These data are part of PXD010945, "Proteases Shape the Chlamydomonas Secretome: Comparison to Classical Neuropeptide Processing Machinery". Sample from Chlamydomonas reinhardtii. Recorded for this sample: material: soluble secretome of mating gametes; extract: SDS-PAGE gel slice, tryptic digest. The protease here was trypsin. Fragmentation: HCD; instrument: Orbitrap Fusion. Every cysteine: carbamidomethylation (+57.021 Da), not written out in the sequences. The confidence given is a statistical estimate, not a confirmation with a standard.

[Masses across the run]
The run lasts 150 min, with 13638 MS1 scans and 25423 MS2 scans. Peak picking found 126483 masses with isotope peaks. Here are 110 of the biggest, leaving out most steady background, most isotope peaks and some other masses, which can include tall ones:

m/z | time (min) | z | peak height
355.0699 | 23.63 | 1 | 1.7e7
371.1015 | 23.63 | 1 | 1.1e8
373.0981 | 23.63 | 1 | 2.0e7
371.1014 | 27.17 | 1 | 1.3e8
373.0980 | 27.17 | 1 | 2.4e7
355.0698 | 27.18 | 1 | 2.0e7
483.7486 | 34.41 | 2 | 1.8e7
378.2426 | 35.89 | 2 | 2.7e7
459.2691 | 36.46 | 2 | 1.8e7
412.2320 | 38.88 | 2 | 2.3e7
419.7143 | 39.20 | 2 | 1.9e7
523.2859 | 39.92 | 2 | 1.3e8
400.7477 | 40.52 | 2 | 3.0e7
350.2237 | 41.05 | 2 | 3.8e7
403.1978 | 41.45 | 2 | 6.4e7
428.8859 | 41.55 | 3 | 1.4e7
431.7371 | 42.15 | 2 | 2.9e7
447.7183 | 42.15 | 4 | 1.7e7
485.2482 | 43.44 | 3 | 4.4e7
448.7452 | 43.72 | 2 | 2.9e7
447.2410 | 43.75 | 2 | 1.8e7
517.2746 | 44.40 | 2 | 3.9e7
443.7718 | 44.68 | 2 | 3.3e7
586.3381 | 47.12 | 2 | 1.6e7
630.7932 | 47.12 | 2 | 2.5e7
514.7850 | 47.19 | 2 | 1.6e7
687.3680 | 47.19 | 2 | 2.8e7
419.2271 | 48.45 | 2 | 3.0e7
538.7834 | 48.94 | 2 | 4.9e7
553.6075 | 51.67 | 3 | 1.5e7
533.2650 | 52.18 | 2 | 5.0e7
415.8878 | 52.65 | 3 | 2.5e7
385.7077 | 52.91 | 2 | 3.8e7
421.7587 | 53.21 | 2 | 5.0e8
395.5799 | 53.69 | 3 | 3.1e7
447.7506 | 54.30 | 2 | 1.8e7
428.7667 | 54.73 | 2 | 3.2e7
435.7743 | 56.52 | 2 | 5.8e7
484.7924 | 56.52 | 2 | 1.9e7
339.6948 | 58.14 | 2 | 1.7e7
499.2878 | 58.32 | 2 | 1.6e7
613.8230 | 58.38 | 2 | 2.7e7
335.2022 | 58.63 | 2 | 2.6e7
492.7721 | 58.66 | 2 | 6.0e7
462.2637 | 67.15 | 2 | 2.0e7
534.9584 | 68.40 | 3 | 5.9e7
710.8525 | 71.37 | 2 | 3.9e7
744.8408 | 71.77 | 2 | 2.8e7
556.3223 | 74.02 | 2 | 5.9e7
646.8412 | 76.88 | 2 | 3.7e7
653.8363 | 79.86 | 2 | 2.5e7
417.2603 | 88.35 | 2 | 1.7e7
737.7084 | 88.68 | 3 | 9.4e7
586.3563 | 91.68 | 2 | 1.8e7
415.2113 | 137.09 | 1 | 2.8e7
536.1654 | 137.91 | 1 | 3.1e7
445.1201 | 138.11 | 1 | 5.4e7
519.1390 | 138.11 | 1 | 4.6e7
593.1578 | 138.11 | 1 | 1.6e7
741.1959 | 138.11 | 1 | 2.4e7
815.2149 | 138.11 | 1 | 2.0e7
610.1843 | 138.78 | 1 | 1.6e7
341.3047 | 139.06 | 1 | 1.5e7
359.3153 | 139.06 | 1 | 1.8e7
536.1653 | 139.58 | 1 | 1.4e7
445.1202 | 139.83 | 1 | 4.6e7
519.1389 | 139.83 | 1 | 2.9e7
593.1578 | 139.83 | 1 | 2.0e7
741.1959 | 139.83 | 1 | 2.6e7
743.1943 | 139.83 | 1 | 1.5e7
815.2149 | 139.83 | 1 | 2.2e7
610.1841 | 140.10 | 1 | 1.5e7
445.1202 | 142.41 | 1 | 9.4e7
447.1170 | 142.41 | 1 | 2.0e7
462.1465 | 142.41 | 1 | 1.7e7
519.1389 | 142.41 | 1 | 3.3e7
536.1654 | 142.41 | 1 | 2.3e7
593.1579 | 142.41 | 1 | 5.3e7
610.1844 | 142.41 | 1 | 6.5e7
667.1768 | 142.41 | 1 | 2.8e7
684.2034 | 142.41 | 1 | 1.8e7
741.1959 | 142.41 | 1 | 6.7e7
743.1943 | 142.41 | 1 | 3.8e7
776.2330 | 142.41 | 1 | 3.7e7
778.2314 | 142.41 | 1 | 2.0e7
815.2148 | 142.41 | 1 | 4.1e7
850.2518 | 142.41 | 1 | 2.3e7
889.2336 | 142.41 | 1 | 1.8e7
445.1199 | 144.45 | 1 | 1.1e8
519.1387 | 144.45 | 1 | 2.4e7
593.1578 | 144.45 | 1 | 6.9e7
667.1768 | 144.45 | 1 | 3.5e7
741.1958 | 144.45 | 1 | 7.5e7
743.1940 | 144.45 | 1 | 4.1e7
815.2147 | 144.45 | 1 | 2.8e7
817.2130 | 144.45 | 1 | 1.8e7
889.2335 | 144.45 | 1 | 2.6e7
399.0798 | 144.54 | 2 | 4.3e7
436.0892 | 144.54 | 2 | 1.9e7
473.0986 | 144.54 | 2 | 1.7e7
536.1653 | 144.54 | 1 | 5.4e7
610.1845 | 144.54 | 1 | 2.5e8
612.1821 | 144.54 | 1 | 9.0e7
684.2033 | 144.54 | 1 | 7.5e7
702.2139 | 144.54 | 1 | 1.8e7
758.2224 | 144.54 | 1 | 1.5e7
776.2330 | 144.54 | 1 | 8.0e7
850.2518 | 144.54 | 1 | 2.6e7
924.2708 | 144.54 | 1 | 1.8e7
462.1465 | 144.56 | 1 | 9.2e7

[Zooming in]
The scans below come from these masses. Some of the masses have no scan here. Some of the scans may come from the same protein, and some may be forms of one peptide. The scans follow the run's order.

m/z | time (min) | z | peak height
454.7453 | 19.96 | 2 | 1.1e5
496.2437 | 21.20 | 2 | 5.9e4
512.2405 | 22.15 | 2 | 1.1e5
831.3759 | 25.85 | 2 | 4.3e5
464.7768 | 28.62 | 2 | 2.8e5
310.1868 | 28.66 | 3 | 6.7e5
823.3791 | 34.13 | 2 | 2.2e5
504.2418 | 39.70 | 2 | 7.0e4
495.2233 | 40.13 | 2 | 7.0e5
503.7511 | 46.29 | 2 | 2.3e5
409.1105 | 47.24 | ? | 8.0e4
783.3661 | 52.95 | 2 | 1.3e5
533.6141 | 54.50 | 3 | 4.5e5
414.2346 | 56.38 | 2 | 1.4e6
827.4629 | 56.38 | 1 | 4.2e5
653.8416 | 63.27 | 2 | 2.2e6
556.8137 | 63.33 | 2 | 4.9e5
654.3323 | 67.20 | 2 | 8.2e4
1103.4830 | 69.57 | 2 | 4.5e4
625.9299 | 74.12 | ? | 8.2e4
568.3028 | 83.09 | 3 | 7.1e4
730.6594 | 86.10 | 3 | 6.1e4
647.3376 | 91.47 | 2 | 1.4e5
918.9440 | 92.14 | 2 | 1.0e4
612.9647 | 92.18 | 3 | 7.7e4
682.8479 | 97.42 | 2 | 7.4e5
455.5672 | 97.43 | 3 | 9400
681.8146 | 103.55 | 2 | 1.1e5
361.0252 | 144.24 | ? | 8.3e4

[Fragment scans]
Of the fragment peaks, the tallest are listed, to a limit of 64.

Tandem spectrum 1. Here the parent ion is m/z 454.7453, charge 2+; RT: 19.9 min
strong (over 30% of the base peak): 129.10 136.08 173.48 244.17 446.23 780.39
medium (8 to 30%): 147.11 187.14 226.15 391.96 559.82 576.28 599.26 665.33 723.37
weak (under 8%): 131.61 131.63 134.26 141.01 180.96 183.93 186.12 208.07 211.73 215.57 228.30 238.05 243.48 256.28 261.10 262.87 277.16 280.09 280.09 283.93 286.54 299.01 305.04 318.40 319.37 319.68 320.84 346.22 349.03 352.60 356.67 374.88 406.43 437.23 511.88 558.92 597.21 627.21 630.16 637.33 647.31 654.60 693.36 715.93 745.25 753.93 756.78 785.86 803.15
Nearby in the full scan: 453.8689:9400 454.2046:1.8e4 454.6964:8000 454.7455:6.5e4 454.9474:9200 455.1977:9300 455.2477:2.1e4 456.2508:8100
Annotated peaks: y1 +K = 147.11 | y2 +P = 244.17 | y7 = 723.37 | y8 +G = 780.39 | b2 +KG = 186.12 | b7 = 665.33 | y1-H2O = 129.10 | y2-H2O = 226.15 | b6-H2O = 576.28 | b7-H2O = 647.31 | a7 = 637.33 | p-NH3++ = 446.23
Candidates, best first:
  KGSSFSAPK: confident
From: 38 kDa ribosome-associated protein (Rap38, Q6Y682)

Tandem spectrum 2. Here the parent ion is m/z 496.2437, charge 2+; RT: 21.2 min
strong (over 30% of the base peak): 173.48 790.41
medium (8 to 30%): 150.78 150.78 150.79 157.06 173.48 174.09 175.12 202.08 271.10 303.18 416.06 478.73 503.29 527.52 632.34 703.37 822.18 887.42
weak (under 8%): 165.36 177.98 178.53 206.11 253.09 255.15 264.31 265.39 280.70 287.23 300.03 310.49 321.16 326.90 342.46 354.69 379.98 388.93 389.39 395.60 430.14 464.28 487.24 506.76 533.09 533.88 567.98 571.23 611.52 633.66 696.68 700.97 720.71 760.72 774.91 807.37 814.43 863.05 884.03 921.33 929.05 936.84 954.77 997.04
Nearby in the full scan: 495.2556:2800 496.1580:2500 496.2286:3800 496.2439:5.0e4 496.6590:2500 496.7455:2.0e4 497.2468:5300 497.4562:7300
Annotated peaks: y1 +R = 175.12 | y3 +GA = 303.18 | y5 +SL = 503.29 | y6 +E = 632.34 | y7 +A = 703.37 | y8 +S = 790.41 | b2 +NS = 202.08 | b3-H2O = 271.10 | a2 = 174.09 | p-H2O++ = 487.24
Candidates, best first:
  NSSAESLGAR: confident
From: ACT domain-containing protein (CHLRE_13g571300v5, A0A2K3CZS3)

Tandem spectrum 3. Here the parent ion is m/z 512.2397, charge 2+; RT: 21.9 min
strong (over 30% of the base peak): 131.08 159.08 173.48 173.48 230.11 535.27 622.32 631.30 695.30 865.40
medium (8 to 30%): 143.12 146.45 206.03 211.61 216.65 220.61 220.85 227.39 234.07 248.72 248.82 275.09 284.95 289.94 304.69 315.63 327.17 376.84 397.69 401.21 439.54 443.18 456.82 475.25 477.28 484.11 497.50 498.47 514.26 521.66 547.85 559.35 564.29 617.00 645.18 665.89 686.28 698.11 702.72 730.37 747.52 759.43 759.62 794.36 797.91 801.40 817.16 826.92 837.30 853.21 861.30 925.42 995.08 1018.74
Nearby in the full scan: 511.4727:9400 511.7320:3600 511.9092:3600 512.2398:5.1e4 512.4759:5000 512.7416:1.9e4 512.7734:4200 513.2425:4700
Annotated peaks: y4 = 535.27 | y5 +C = 695.30 | y6 +V = 794.36 | y6++ = 397.69 | y7 +A = 865.40 | b2 +SA = 159.08 | b3 +A = 230.11 | y5-CH4SO = 631.30 | y6-CH4SO = 730.37 | y7-CH4SO = 801.40 | a2 = 131.08
Candidates, best first:
  SAAVCNVM(ox)R: confident
From: Phytanoyl-CoA dioxygenase (CHLRE_16g673281v5, A8J3C7)

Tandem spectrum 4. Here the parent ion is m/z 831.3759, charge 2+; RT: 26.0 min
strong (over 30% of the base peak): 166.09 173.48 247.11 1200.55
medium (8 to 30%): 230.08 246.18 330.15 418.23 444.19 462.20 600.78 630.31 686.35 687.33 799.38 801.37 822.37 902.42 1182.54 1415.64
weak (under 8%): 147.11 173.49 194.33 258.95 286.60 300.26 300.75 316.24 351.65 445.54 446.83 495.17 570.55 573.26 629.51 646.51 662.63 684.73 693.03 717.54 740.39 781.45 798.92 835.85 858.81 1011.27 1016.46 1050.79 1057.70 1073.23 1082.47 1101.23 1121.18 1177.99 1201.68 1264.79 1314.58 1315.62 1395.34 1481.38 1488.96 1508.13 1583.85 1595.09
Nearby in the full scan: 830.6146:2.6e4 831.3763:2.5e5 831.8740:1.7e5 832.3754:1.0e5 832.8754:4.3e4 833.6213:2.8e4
Annotated peaks: y1 +K = 147.11 | y2 +V = 246.18 | y4 +GD = 418.23 | y6 +PN(deam) = 630.31 | y7 +G = 687.33 | y8 +N = 801.37 | y9 +T = 902.42 | y10 +N = 1016.46 | y12 +PS = 1200.55 | y12++ = 600.78 | y13 +N = 1314.58 | y14 +T = 1415.64 | b2 +VM(ox) = 247.11 | b4 +TN = 462.20 | y12-H2O = 1182.54 | b3-H2O = 330.15 | b4-H2O = 444.19 | p-CH4SO++ = 799.38 | p-H2O++ = 822.37
Candidates, best first:
  VM(ox)TNPSNTNGPN(deam)GDVK: probable
From: Superoxide dismutase [Mn], mitochondrial (SODA, Q42684)

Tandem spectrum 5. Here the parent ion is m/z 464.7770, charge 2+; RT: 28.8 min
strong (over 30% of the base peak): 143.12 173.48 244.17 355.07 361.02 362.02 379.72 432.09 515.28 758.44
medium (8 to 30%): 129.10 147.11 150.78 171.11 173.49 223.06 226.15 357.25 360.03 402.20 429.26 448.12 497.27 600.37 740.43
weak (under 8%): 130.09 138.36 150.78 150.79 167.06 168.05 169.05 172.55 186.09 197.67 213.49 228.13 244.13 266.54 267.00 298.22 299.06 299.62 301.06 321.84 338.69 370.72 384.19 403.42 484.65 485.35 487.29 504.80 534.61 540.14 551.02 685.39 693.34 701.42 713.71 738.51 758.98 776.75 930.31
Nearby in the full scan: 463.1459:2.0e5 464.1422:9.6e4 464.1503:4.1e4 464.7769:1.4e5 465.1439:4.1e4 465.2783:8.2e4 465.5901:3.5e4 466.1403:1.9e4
Annotated peaks: y1 +K = 147.11 | y2 +P = 244.17 | y3 +L = 357.25 | y4 +K = 485.35 | y5 +D = 600.37 | y6 +T = 701.42 | y7 +G = 758.44 | y7++ = 379.72 | y8++ +V = 429.26 | b2 +AV = 171.11 | b3 +G = 228.13 | b7 = 685.39 | y1-H2O = 129.10 | y1-NH3 = 130.09 | y2-H2O = 226.15 | y7-H2O = 740.43 | y7-H2O++ = 370.72 | a2 = 143.12 | internal GTDK = 402.20
Candidates, best first:
  AVGTDKLPK: confident
From: Superoxide dismutase [Mn], mitochondrial (SODA, Q42684)

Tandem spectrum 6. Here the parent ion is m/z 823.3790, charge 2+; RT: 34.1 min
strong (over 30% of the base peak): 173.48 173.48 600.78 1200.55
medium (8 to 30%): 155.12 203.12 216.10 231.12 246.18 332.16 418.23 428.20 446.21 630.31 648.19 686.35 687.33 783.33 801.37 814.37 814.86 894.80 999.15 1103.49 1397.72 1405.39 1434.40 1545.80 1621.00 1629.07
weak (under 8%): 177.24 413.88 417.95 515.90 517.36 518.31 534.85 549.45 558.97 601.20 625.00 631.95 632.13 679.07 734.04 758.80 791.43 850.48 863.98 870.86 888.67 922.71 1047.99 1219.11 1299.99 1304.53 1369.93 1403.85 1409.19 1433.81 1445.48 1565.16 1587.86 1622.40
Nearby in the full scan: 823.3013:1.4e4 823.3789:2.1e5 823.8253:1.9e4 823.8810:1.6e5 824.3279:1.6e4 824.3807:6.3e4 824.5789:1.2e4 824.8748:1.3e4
Relative to scan 4, this peptide measures about 15.99 Da lighter. Shared peaks include that scan's y2, y4, y6, y7, y8, y12 and y12++. Moved by the same mass: scan 4's b2 to 231.12, b4 to 446.21.
Annotated peaks: y2 +VK = 246.18 | y4 +GD = 418.23 | y6 +PN(deam) = 630.31 | y7 +G = 687.33 | y8 +N = 801.37 | y11 +SNT = 1103.49 | y12 +P = 1200.55 | y12++ = 600.78 | b2 +VM = 231.12 | b3 +T = 332.16 | b4 +N = 446.21 | b4-H2O = 428.20 | a2 = 203.12 | p-H2O++ = 814.37 | p-NH3++ = 814.86
Candidates, best first:
  VMTNPSNTNGPN(deam)GDVK: probable
From: Superoxide dismutase [Mn], mitochondrial (SODA, Q42684)

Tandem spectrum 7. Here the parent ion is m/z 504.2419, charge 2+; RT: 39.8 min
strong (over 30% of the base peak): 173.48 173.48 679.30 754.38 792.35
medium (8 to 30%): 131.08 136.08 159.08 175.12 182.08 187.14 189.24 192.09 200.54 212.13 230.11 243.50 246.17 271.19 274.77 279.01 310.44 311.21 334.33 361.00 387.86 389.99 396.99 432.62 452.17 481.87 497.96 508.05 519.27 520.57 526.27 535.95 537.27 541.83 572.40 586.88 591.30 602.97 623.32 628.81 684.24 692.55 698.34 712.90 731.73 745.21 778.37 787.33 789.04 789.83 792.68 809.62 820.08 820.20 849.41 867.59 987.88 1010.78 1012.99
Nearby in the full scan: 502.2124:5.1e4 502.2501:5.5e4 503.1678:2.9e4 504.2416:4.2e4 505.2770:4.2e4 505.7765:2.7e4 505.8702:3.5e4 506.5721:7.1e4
Relative to scan 3, the neutral mass is about 16.00 Da lighter. Shared peaks include that scan's b2 and b3. Moved by the same mass: scan 3's y4 to 519.27, y5 to 679.30, y6 to 778.37, y7 to 849.41.
Annotated peaks: y1 +R = 175.12 | y4 +NVM = 519.27 | y5 +C = 679.30 | y6 +V = 778.37 | y7 +A = 849.41 | b2 +SA = 159.08 | b3 +A = 230.11 | a2 = 131.08
Candidates, best first:
  SAAVCNVMR: confident
From: Phytanoyl-CoA dioxygenase (CHLRE_16g673281v5, A8J3C7)

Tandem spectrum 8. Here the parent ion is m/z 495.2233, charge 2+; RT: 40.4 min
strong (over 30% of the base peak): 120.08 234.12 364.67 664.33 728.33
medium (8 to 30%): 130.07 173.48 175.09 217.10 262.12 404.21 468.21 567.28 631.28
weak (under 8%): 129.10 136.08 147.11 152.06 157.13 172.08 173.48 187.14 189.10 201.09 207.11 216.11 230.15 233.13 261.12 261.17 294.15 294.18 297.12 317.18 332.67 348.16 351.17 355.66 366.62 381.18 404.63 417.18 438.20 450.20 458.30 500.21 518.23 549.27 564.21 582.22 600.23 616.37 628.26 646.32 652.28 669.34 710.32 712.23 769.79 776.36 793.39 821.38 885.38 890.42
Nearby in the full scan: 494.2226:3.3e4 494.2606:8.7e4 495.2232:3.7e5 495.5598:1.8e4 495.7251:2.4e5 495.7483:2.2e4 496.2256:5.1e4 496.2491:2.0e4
Annotated peaks: y1 +K = 147.11 | y2 +M(ox) = 294.15 | y3 +S = 381.18 | y4 +S = 468.21 | y5 +Y = 631.28 | y6 +P = 728.33 | y6++ = 364.67 | y7++ +F = 438.20 | b2 +NF = 262.12 | y1-H2O = 129.10 | y2-CH4SO = 230.15 | y3-CH4SO = 317.18 | y4-CH4SO = 404.21 | y4-H2O = 450.20 | y5-CH4SO = 567.28 | y6-CH4SO = 664.33 | y6-H2O = 710.32 | y6-CH4SO++ = 332.67 | y6-H2O++ = 355.66 | a2 = 234.12 | internal PY-CO = 233.13 | internal PY = 261.12 | internal PYS = 348.16 | internal PYSSM(ox) = 582.22 | immonium F = 120.08 | immonium Y = 136.08
Candidates, best first:
  NFPYSSM(ox)K: confident
From: aspartate-semialdehyde dehydrogenase (CHLRE_09g389689v5, A8J173)

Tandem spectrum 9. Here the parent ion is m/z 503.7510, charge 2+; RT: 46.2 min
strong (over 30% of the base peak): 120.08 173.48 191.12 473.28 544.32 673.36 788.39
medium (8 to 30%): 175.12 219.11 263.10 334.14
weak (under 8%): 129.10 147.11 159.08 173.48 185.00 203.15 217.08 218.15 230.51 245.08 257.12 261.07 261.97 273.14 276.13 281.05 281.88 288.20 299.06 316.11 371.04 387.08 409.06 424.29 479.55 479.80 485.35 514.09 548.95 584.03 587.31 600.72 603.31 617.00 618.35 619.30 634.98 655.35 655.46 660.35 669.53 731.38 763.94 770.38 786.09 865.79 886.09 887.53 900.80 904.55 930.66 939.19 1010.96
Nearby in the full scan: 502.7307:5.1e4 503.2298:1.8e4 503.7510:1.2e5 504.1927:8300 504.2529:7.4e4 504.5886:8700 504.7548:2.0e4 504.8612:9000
Annotated peaks: y1 +R = 175.12 | y2 +L = 288.20 | y4 +GQ = 473.28 | y5 +A = 544.32 | y6 +E = 673.36 | y7 +D = 788.39 | b2 +AF = 219.11 | b3 +D = 334.14 | y6-H2O = 655.35 | y7-H2O = 770.38 | a2 = 191.12 | internal DE-CO = 217.08 | internal DE = 245.08 | internal AGQ = 257.12 | internal FD = 263.10 | internal DEA = 316.11 | immonium F = 120.08
Candidates, best first:
  AFDEAGQLR: confident
From: Phytanoyl-CoA dioxygenase (CHLRE_16g673281v5, A8J3C7)

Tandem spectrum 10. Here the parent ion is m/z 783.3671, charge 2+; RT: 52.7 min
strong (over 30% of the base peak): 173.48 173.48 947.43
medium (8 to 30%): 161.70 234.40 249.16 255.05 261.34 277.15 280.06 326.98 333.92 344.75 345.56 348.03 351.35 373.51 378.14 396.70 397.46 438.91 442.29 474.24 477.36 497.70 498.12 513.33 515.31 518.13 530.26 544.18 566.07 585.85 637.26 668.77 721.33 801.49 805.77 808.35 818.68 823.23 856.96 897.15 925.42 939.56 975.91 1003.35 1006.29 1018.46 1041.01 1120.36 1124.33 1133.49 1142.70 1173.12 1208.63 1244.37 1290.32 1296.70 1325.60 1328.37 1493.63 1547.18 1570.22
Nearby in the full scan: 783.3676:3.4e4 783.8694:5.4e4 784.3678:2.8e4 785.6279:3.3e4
Annotated peaks: y6 = 721.33 | y8 +PE = 947.43 | y9 +A = 1018.46 | y10 +D = 1133.49 | b2 +LY = 277.15 | b5-H2O = 530.26 | a2 = 249.16
Candidates, best first:
  LYGVDAPESAQQCK: probable
From: TNase-like domain-containing protein (CHLRE_01g048150v5, A0A2K3E7W0)

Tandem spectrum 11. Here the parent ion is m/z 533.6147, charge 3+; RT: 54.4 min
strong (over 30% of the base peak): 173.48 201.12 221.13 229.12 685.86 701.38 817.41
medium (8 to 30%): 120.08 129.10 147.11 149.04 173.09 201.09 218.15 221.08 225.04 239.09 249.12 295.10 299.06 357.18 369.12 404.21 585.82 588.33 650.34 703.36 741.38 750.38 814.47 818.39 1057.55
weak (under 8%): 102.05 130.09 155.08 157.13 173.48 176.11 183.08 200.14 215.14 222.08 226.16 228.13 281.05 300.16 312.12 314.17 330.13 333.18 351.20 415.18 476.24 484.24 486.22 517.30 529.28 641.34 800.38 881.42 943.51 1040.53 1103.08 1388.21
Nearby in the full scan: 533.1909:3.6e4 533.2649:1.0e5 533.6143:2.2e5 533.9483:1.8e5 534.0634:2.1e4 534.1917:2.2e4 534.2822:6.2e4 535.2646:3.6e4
Annotated peaks: y1 +K = 147.11 | y2 +A = 218.15 | y4 +EE = 476.24 | y6 +PK = 701.38 | y6++ = 351.20 | y7 +L = 814.47 | y8 +E = 943.51 | y9 +N = 1057.55 | y9++ = 529.28 | y10++ +L = 585.82 | y11++ +E = 650.34 | y12++ +A = 685.86 | y13++ +E = 750.38 | b2 +VE = 229.12 | b3 +A = 300.16 | y1-H2O = 129.10 | y1-NH3 = 130.09 | y2-H2O = 200.14 | y9-NH3 = 1040.53 | y11-H2O++ = 641.34 | y13-H2O++ = 741.38 | b8-NH3 = 881.42 | a2 = 201.12 | internal EAE-H2O = 312.12 | internal AEL = 314.17 | internal EAE = 330.13 | internal ELN = 357.18 | internal PKEE = 484.24 | internal ELNE = 486.22 | immonium E = 102.05
Candidates, best first:
  VEAELNELPKEEAK: confident
From: Obg-like ATPase 1 (CHLRE_13g562150v5, A0A2K3CYZ7)
Probably co-isolated: TFNDALADAK [z=2] - b2 = 249.12 | y3 = 333.18 | y4 = 404.21 | y5 = 517.30 | y6 = 588.33 | y7 = 703.36 | y8 = 817.41

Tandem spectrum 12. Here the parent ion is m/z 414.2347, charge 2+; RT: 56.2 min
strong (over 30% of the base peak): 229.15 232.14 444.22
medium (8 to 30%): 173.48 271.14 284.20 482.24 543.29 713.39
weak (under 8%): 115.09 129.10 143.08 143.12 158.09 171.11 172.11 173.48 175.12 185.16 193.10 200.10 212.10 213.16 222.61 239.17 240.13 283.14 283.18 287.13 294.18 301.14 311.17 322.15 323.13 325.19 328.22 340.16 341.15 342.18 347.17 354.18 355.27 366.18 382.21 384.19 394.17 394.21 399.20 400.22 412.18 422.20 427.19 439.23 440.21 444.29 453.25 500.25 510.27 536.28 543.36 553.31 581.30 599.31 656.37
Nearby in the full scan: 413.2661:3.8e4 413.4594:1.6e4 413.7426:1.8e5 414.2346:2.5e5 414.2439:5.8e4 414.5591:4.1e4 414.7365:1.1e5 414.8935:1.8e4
Annotated peaks: y2 +PL = 229.15 | y3 +V = 328.22 | b2 +AA = 143.08 | b3 +Q = 271.14 | b4 +A = 342.18 | b5 +G = 399.20 | b6 +T = 500.25 | b7 +V = 599.31 | b6-H2O = 482.24 | b7-H2O = 581.30 | a2 = 115.09
Candidates, best first:
  AAQAGTVPL: confident
From: Superoxide dismutase [Mn], mitochondrial (SODA, Q42684)
Probably co-isolated: LGLVPDGR [z=2] - b2 = 171.11 | y1 = 175.12 | y2 = 232.14 | b3 = 284.20 | y3 = 347.17 | y4 = 444.22 | y5 = 543.29 | y6 = 656.37 | y7 = 713.39

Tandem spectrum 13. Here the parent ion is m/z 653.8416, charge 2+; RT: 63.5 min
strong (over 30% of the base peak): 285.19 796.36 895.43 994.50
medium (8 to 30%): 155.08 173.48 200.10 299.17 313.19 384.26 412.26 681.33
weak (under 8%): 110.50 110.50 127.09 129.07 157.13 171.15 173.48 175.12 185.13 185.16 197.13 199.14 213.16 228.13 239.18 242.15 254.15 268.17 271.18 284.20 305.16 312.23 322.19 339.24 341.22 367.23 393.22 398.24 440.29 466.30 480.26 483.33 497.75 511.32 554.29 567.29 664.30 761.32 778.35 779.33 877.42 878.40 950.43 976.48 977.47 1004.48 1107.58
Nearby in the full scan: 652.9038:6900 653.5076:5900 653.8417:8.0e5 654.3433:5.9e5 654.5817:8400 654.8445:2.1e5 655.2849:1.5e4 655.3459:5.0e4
Annotated peaks: y1 +R = 175.12 | y2 +F = 322.19 | y3 +A = 393.22 | y4 +S = 480.26 | y5 +S = 567.29 | y6 +N = 681.33 | y7 +D = 796.36 | y8 +V = 895.43 | y9 +V = 994.50 | y9++ = 497.75 | y10 +I = 1107.58 | y10++ = 554.29 | b2 +AG = 129.07 | b3 +A = 200.10 | b4 +I = 313.19 | b5 +V = 412.26 | b6 +V = 511.32 | y2-NH3 = 305.16 | y6-NH3 = 664.30 | y7-H2O = 778.35 | y7-NH3 = 779.33 | y8-H2O = 877.42 | y8-NH3 = 878.40 | y9-H2O = 976.48 | y9-NH3 = 977.47 | a4 = 285.19 | a5 = 384.26 | a6 = 483.33 | internal AI-CO = 157.13 | internal VV-CO = 171.15 | internal AI = 185.13 | internal IV-CO = 185.16 | internal VV = 199.14 | internal IV = 213.16 | internal GAI = 242.15 | internal AIV = 284.20 | internal IVV = 312.23 | internal GAIV = 341.22
Candidates, best first:
  AGAIVVDNSSAFR: confident
From: aspartate-semialdehyde dehydrogenase (CHLRE_09g389689v5, A8J173)

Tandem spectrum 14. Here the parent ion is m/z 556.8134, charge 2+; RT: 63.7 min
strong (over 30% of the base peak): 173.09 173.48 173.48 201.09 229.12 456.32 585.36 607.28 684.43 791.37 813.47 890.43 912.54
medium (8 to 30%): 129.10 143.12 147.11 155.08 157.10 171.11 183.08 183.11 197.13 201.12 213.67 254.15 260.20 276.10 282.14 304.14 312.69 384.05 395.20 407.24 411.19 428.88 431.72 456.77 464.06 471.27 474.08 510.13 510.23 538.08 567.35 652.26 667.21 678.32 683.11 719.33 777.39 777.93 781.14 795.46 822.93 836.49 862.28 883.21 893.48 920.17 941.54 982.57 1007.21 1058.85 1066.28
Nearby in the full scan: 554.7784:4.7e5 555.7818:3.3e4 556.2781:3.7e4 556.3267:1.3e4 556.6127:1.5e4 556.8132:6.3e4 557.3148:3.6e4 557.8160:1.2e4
Annotated peaks: y1 +K = 147.11 | y2 +L = 260.20 | y4 +PV = 456.32 | y5 +E = 585.36 | y6 +V = 684.43 | y7 +E = 813.47 | y7++ = 407.24 | y8 +V = 912.54 | y8++ = 456.77 | b2 +EA = 201.09 | y1-H2O = 129.10 | y5-H2O = 567.35 | y7-H2O = 795.46 | b2-H2O = 183.08 | b3-H2O = 282.14 | b4-H2O = 411.19 | a2 = 173.09 | internal AV-CO = 143.12 | internal AV = 171.11 | internal PV = 197.13 | internal VE-CO = 201.12 | internal VE = 229.12
Candidates, best first:
  EAVEVEPVLK: confident
From: 38 kDa ribosome-associated protein (Rap38, Q6Y682)

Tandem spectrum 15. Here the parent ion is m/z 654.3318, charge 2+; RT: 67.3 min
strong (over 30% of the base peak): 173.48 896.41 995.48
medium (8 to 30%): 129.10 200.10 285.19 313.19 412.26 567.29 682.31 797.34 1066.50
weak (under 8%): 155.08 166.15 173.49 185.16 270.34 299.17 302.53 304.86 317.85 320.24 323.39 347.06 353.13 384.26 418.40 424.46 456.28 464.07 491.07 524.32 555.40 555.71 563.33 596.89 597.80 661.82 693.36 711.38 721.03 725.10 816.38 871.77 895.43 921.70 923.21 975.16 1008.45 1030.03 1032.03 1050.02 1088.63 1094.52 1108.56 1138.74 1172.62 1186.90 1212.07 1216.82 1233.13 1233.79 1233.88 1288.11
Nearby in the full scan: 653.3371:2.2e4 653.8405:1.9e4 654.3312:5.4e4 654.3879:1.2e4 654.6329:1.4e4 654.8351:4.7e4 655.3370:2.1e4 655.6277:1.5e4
Against scan 13, the neutral mass is about 0.98 Da heavier. Recurring here: that scan's b3, b4, b5 and y5. Moved by the same mass: scan 13's y6 to 682.31, y7 to 797.34, y8 to 896.41, y9 to 995.48, y10 to 1108.56.
Annotated peaks: y5 = 567.29 | y6 +N(deam) = 682.31 | y7 +D = 797.34 | y8 +V = 896.41 | y9 +V = 995.48 | y10 +I = 1108.56 | b3 +AGA = 200.10 | b4 +I = 313.19 | b5 +V = 412.26 | a4 = 285.19 | a5 = 384.26
Candidates, best first:
  AGAIVVDN(deam)SSAFR: confident
From: aspartate-semialdehyde dehydrogenase (CHLRE_09g389689v5, A8J173)

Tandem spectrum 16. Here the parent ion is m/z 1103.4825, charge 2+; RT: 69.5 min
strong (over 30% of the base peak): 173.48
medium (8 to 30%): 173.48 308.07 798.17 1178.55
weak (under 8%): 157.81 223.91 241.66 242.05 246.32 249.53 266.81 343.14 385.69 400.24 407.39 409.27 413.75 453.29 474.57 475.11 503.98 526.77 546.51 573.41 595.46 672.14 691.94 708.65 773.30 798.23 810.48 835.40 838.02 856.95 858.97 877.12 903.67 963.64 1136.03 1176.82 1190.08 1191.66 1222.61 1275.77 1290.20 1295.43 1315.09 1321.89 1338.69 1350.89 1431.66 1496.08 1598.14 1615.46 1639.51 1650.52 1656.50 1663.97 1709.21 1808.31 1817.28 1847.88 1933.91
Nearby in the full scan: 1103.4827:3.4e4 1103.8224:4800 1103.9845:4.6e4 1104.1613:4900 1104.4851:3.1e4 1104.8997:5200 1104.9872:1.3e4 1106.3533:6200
Annotated peaks: y7 = 835.40 | y12 = 1178.55 | b2 +M(ox)C = 308.07 | y15-NH3 = 1431.66 | b3-CH4SO = 343.14
Candidates, best first:
  M(ox)CVSTYQAASGAGAAAM(ox)EELR: possible
From: aspartate-semialdehyde dehydrogenase (CHLRE_09g389689v5, A8J173), if the peptide is right

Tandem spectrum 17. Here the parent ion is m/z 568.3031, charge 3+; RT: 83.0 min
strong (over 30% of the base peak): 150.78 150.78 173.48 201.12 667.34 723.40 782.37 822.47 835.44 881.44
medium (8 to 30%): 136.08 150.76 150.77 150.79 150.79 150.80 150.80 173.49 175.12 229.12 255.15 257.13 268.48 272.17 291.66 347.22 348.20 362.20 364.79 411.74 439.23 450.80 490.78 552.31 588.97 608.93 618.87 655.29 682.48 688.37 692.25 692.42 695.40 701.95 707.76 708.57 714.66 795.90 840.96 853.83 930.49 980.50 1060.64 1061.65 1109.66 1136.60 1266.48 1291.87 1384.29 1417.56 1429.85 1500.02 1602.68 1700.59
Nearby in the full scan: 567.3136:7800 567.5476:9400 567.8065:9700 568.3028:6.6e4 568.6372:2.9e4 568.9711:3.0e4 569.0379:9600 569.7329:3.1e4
Annotated peaks: y1 +R = 175.12 | y3 +TY = 439.23 | y4 +I = 552.31 | y5 +D = 667.34 | y6 +D = 782.37 | y7 +V = 881.44 | y8 +V = 980.50 | b4++ = 257.13 | b6 +PL = 723.40 | b6++ = 362.20 | b7 +V = 822.47 | b7++ = 411.74 | a6 = 695.40 | immonium Y = 136.08
Candidates, best first:
  CVRPPLVVDDITYR: confident
From: 5-methyltetrahydropteroyltriglutamate--homocysteine S-methyltransferase (CHLRE_03g180750v5, A8JH37)

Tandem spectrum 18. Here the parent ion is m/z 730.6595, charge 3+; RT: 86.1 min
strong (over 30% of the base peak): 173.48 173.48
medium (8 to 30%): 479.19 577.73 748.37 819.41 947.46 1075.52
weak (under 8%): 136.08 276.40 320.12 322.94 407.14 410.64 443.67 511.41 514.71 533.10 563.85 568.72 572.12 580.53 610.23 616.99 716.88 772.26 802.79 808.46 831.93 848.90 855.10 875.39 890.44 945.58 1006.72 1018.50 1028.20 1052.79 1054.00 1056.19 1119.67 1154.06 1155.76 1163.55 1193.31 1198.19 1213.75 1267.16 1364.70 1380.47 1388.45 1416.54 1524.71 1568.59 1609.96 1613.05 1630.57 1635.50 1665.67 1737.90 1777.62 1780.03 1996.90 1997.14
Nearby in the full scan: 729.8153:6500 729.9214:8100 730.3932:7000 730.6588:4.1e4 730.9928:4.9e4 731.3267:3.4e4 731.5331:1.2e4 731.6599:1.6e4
Annotated peaks: y6 = 748.37 | y7 +A = 819.41 | y8 +A = 890.44 | y9 +G = 947.46 | y10 +A = 1018.50 | y11 +G = 1075.52 | y17++ = 848.90 | b3 +M(ox)CV = 407.14 | immonium Y = 136.08
Candidates, best first:
  M(ox)CVSTYQAASGAGAAAMEELR: probable
From: aspartate-semialdehyde dehydrogenase (CHLRE_09g389689v5, A8J173)

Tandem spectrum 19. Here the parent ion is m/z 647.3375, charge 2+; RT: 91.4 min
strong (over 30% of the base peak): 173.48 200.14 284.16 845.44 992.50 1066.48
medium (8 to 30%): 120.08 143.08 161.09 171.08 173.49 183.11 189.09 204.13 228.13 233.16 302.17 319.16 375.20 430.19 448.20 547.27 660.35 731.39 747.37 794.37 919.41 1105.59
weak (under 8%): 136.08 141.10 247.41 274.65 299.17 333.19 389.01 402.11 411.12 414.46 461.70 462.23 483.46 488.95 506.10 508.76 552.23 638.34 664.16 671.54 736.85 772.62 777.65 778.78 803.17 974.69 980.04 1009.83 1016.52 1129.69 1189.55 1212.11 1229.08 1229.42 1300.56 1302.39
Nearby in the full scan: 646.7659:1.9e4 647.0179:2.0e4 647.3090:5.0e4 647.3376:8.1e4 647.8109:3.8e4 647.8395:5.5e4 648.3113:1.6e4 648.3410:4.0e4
Annotated peaks: y2 +GK = 204.13 | y3 +N(deam) = 319.16 | y4 +E = 448.20 | y5 +V = 547.27 | y6 +L = 660.35 | y7 +A = 731.39 | y8 +N = 845.44 | y9 +F = 992.50 | y10 +L = 1105.59 | b2 +ST = 189.09 | b3 +L = 302.17 | y4-H2O = 430.19 | b2-H2O = 171.08 | b3-H2O = 284.16 | a2 = 161.09 | p-H2O++ = 638.34 | internal NAL = 299.17 | internal LFN = 375.20 | immonium F = 120.08
Candidates, best first:
  STLFNALVEN(deam)GK: confident
From: Obg-like ATPase 1 (CHLRE_13g562150v5, A0A2K3CYZ7)

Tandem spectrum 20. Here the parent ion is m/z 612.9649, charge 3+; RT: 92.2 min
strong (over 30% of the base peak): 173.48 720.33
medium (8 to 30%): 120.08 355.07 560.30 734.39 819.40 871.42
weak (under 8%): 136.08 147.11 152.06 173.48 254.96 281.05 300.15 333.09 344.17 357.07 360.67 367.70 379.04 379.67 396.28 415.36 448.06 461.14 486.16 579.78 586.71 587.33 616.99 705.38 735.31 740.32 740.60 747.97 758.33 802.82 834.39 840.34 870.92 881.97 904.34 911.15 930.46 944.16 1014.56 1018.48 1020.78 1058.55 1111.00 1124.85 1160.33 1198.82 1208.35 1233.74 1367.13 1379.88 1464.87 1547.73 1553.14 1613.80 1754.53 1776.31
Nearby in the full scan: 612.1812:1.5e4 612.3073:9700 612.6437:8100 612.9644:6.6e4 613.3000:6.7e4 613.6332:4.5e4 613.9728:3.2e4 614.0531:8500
Annotated peaks: y1 +K = 147.11 | y5 = 560.30 | y6 +C = 720.33 | y6++ = 360.67 | y7 +V = 819.40 | b7 = 758.33 | b7++ = 379.67 | b8 +L = 871.42 | b9 +F = 1018.48 | b7-H2O = 740.32 | internal CGD = 333.09 | internal CGDQ = 461.14 | immonium F = 120.08
Candidates, best first:
  DDNKGLDLFVCGDQIK: probable
From: aspartate-semialdehyde dehydrogenase (CHLRE_09g389689v5, A8J173)

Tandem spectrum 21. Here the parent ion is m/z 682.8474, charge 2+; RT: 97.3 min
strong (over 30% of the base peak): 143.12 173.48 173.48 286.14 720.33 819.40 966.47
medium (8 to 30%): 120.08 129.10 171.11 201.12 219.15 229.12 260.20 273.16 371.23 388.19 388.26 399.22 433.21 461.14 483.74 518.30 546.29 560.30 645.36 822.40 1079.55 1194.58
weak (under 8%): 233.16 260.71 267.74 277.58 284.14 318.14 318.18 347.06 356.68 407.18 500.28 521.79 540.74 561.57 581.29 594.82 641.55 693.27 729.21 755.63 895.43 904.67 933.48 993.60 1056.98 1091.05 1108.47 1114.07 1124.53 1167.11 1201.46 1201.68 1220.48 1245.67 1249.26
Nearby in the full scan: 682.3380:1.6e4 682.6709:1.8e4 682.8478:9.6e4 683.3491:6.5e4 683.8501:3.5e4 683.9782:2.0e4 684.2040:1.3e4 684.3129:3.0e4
Relative to scan 20, this peptide measures about 472.19 Da lighter. The peaks in common include scan 20's y5, y6 and y7. Moved by the same mass: that scan's b7 to 286.14 (b3 here), b8 to 399.22 (b4 here), b9 to 546.29 (b5 here).
Annotated peaks: y2 +IK = 260.20 | y3 +Q = 388.26 | y5 +GD = 560.30 | y6 +C = 720.33 | y7 +V = 819.40 | y8 +F = 966.47 | y8++ = 483.74 | y9 +L = 1079.55 | y10 +D = 1194.58 | b2 +GL = 171.11 | b3 +D = 286.14 | b4 +L = 399.22 | b5 +F = 546.29 | b6 +V = 645.36 | y1-H2O = 129.10 | y3-NH3 = 371.23 | a2 = 143.12 | a5 = 518.30 | internal LD-CO = 201.12 | internal LD = 229.12 | internal FVC = 407.18 | internal CGDQ = 461.14 | immonium F = 120.08
Candidates, best first:
  GLDLFVCGDQIK: confident
From: aspartate-semialdehyde dehydrogenase (CHLRE_09g389689v5, A8J173)

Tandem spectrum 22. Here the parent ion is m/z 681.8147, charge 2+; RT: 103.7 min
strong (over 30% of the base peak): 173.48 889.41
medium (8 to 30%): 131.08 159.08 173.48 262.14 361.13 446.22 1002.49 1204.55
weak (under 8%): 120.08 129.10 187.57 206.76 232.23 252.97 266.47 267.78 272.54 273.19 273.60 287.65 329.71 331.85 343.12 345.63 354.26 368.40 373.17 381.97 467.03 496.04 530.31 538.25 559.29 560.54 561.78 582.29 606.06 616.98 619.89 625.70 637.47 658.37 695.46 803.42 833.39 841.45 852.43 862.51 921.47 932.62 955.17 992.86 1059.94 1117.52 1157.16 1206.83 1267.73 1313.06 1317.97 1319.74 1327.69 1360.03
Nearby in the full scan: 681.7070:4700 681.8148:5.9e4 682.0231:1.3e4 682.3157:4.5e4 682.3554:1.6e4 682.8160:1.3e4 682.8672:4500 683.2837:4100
Annotated peaks: y2 +DK = 262.14 | y4 +FE = 538.25 | y7 +GFF = 889.41 | y8 +I = 1002.49 | y9 +D = 1117.52 | y10 +S = 1204.55 | b2 +SA = 159.08 | b4 +SD = 361.13 | y1-H2O = 129.10 | y3-H2O = 373.17 | b4-H2O = 343.12 | a2 = 131.08 | immonium F = 120.08
Candidates, best first:
  SASDIGFFFEDK: confident
From: Phytanoyl-CoA dioxygenase (CHLRE_16g673281v5, A8J3C7)

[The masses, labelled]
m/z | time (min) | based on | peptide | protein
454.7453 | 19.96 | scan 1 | KGSSFSAPK | Rap38
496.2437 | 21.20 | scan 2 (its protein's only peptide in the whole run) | NSSAESLGAR | ACT domain-containing protein (A0A2K3CZS3) (rests on one peptide)
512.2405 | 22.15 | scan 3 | SAAVCNVM(ox)R | Phytanoyl-CoA dioxygenase (A8J3C7)
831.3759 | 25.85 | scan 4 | VM(ox)TNPSNTNGPN(deam)GDVK | SODA
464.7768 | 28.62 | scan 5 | AVGTDKLPK | SODA
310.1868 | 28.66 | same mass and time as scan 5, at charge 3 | AVGTDKLPK | SODA
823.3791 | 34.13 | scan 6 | VMTNPSNTNGPN(deam)GDVK | SODA
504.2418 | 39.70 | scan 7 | SAAVCNVMR | Phytanoyl-CoA dioxygenase (A8J3C7)
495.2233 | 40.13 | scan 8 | NFPYSSM(ox)K | aspartate-semialdehyde dehydrogenase (A8J173)
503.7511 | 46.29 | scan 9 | AFDEAGQLR | Phytanoyl-CoA dioxygenase (A8J3C7)
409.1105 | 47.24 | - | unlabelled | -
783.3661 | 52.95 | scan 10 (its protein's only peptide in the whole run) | LYGVDAPESAQQCK | TNase-like domain-containing protein (A0A2K3E7W0) (rests on one peptide)
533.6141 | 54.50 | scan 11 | VEAELNELPKEEAK | Obg-like ATPase 1 (A0A2K3CYZ7)
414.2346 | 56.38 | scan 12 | AAQAGTVPL | SODA
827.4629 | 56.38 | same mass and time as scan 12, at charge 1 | AAQAGTVPL | SODA
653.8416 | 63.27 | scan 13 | AGAIVVDNSSAFR | aspartate-semialdehyde dehydrogenase (A8J173)
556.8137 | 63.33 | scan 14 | EAVEVEPVLK | Rap38
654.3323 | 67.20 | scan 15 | AGAIVVDN(deam)SSAFR | aspartate-semialdehyde dehydrogenase (A8J173)
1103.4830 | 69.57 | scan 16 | M(ox)CVSTYQAASGAGAAAM(ox)EELR (uncertain) | aspartate-semialdehyde dehydrogenase (A8J173), if the peptide is right
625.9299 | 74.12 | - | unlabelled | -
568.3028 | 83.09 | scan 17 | CVRPPLVVDDITYR | 5-methyltetrahydropteroyltriglutamate--homocysteine S-methyltransferase (A8JH37)
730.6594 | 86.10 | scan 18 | M(ox)CVSTYQAASGAGAAAMEELR | aspartate-semialdehyde dehydrogenase (A8J173)
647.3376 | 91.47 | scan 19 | STLFNALVEN(deam)GK | Obg-like ATPase 1 (A0A2K3CYZ7)
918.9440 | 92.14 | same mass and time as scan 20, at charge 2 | DDNKGLDLFVCGDQIK | aspartate-semialdehyde dehydrogenase (A8J173)
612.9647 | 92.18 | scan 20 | DDNKGLDLFVCGDQIK | aspartate-semialdehyde dehydrogenase (A8J173)
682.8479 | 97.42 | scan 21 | GLDLFVCGDQIK | aspartate-semialdehyde dehydrogenase (A8J173)
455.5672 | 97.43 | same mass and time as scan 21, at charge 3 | GLDLFVCGDQIK | aspartate-semialdehyde dehydrogenase (A8J173)
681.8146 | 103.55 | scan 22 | SASDIGFFFEDK | Phytanoyl-CoA dioxygenase (A8J3C7)
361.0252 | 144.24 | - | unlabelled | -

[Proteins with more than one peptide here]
- Scans 1 and 14: 2 peptides of 38 kDa ribosome-associated protein (Rap38, Q6Y682). These scans cover residues 146-155 and 381-389 of its 401 residues.
- Scans 3, 7, 9 and 22: 3 peptides of Phytanoyl-CoA dioxygenase (CHLRE_16g673281v5, A8J3C7). These scans cover residues 81-101 and 128-136 of its 295 residues.
- Scans 4, 5, 6 and 12: 3 peptides of Superoxide dismutase [Mn], mitochondrial (SODA, Q42684). These scans cover residues 60-68, 90-105 and 210-218 of its 218 residues.
- Scans 8, 13, 15, 18, 20 and 21: 5 peptides of aspartate-semialdehyde dehydrogenase (CHLRE_09g389689v5, A8J173). These scans cover residues 57-64, 118-130, 185-205 and 340-355 of its 370 residues. Scan 16 may belong here too.
- Scans 11 and 19: 2 peptides of Obg-like ATPase 1 (CHLRE_13g562150v5, A0A2K3CYZ7). These scans cover residues 49-60 and 280-293 of its 403 residues.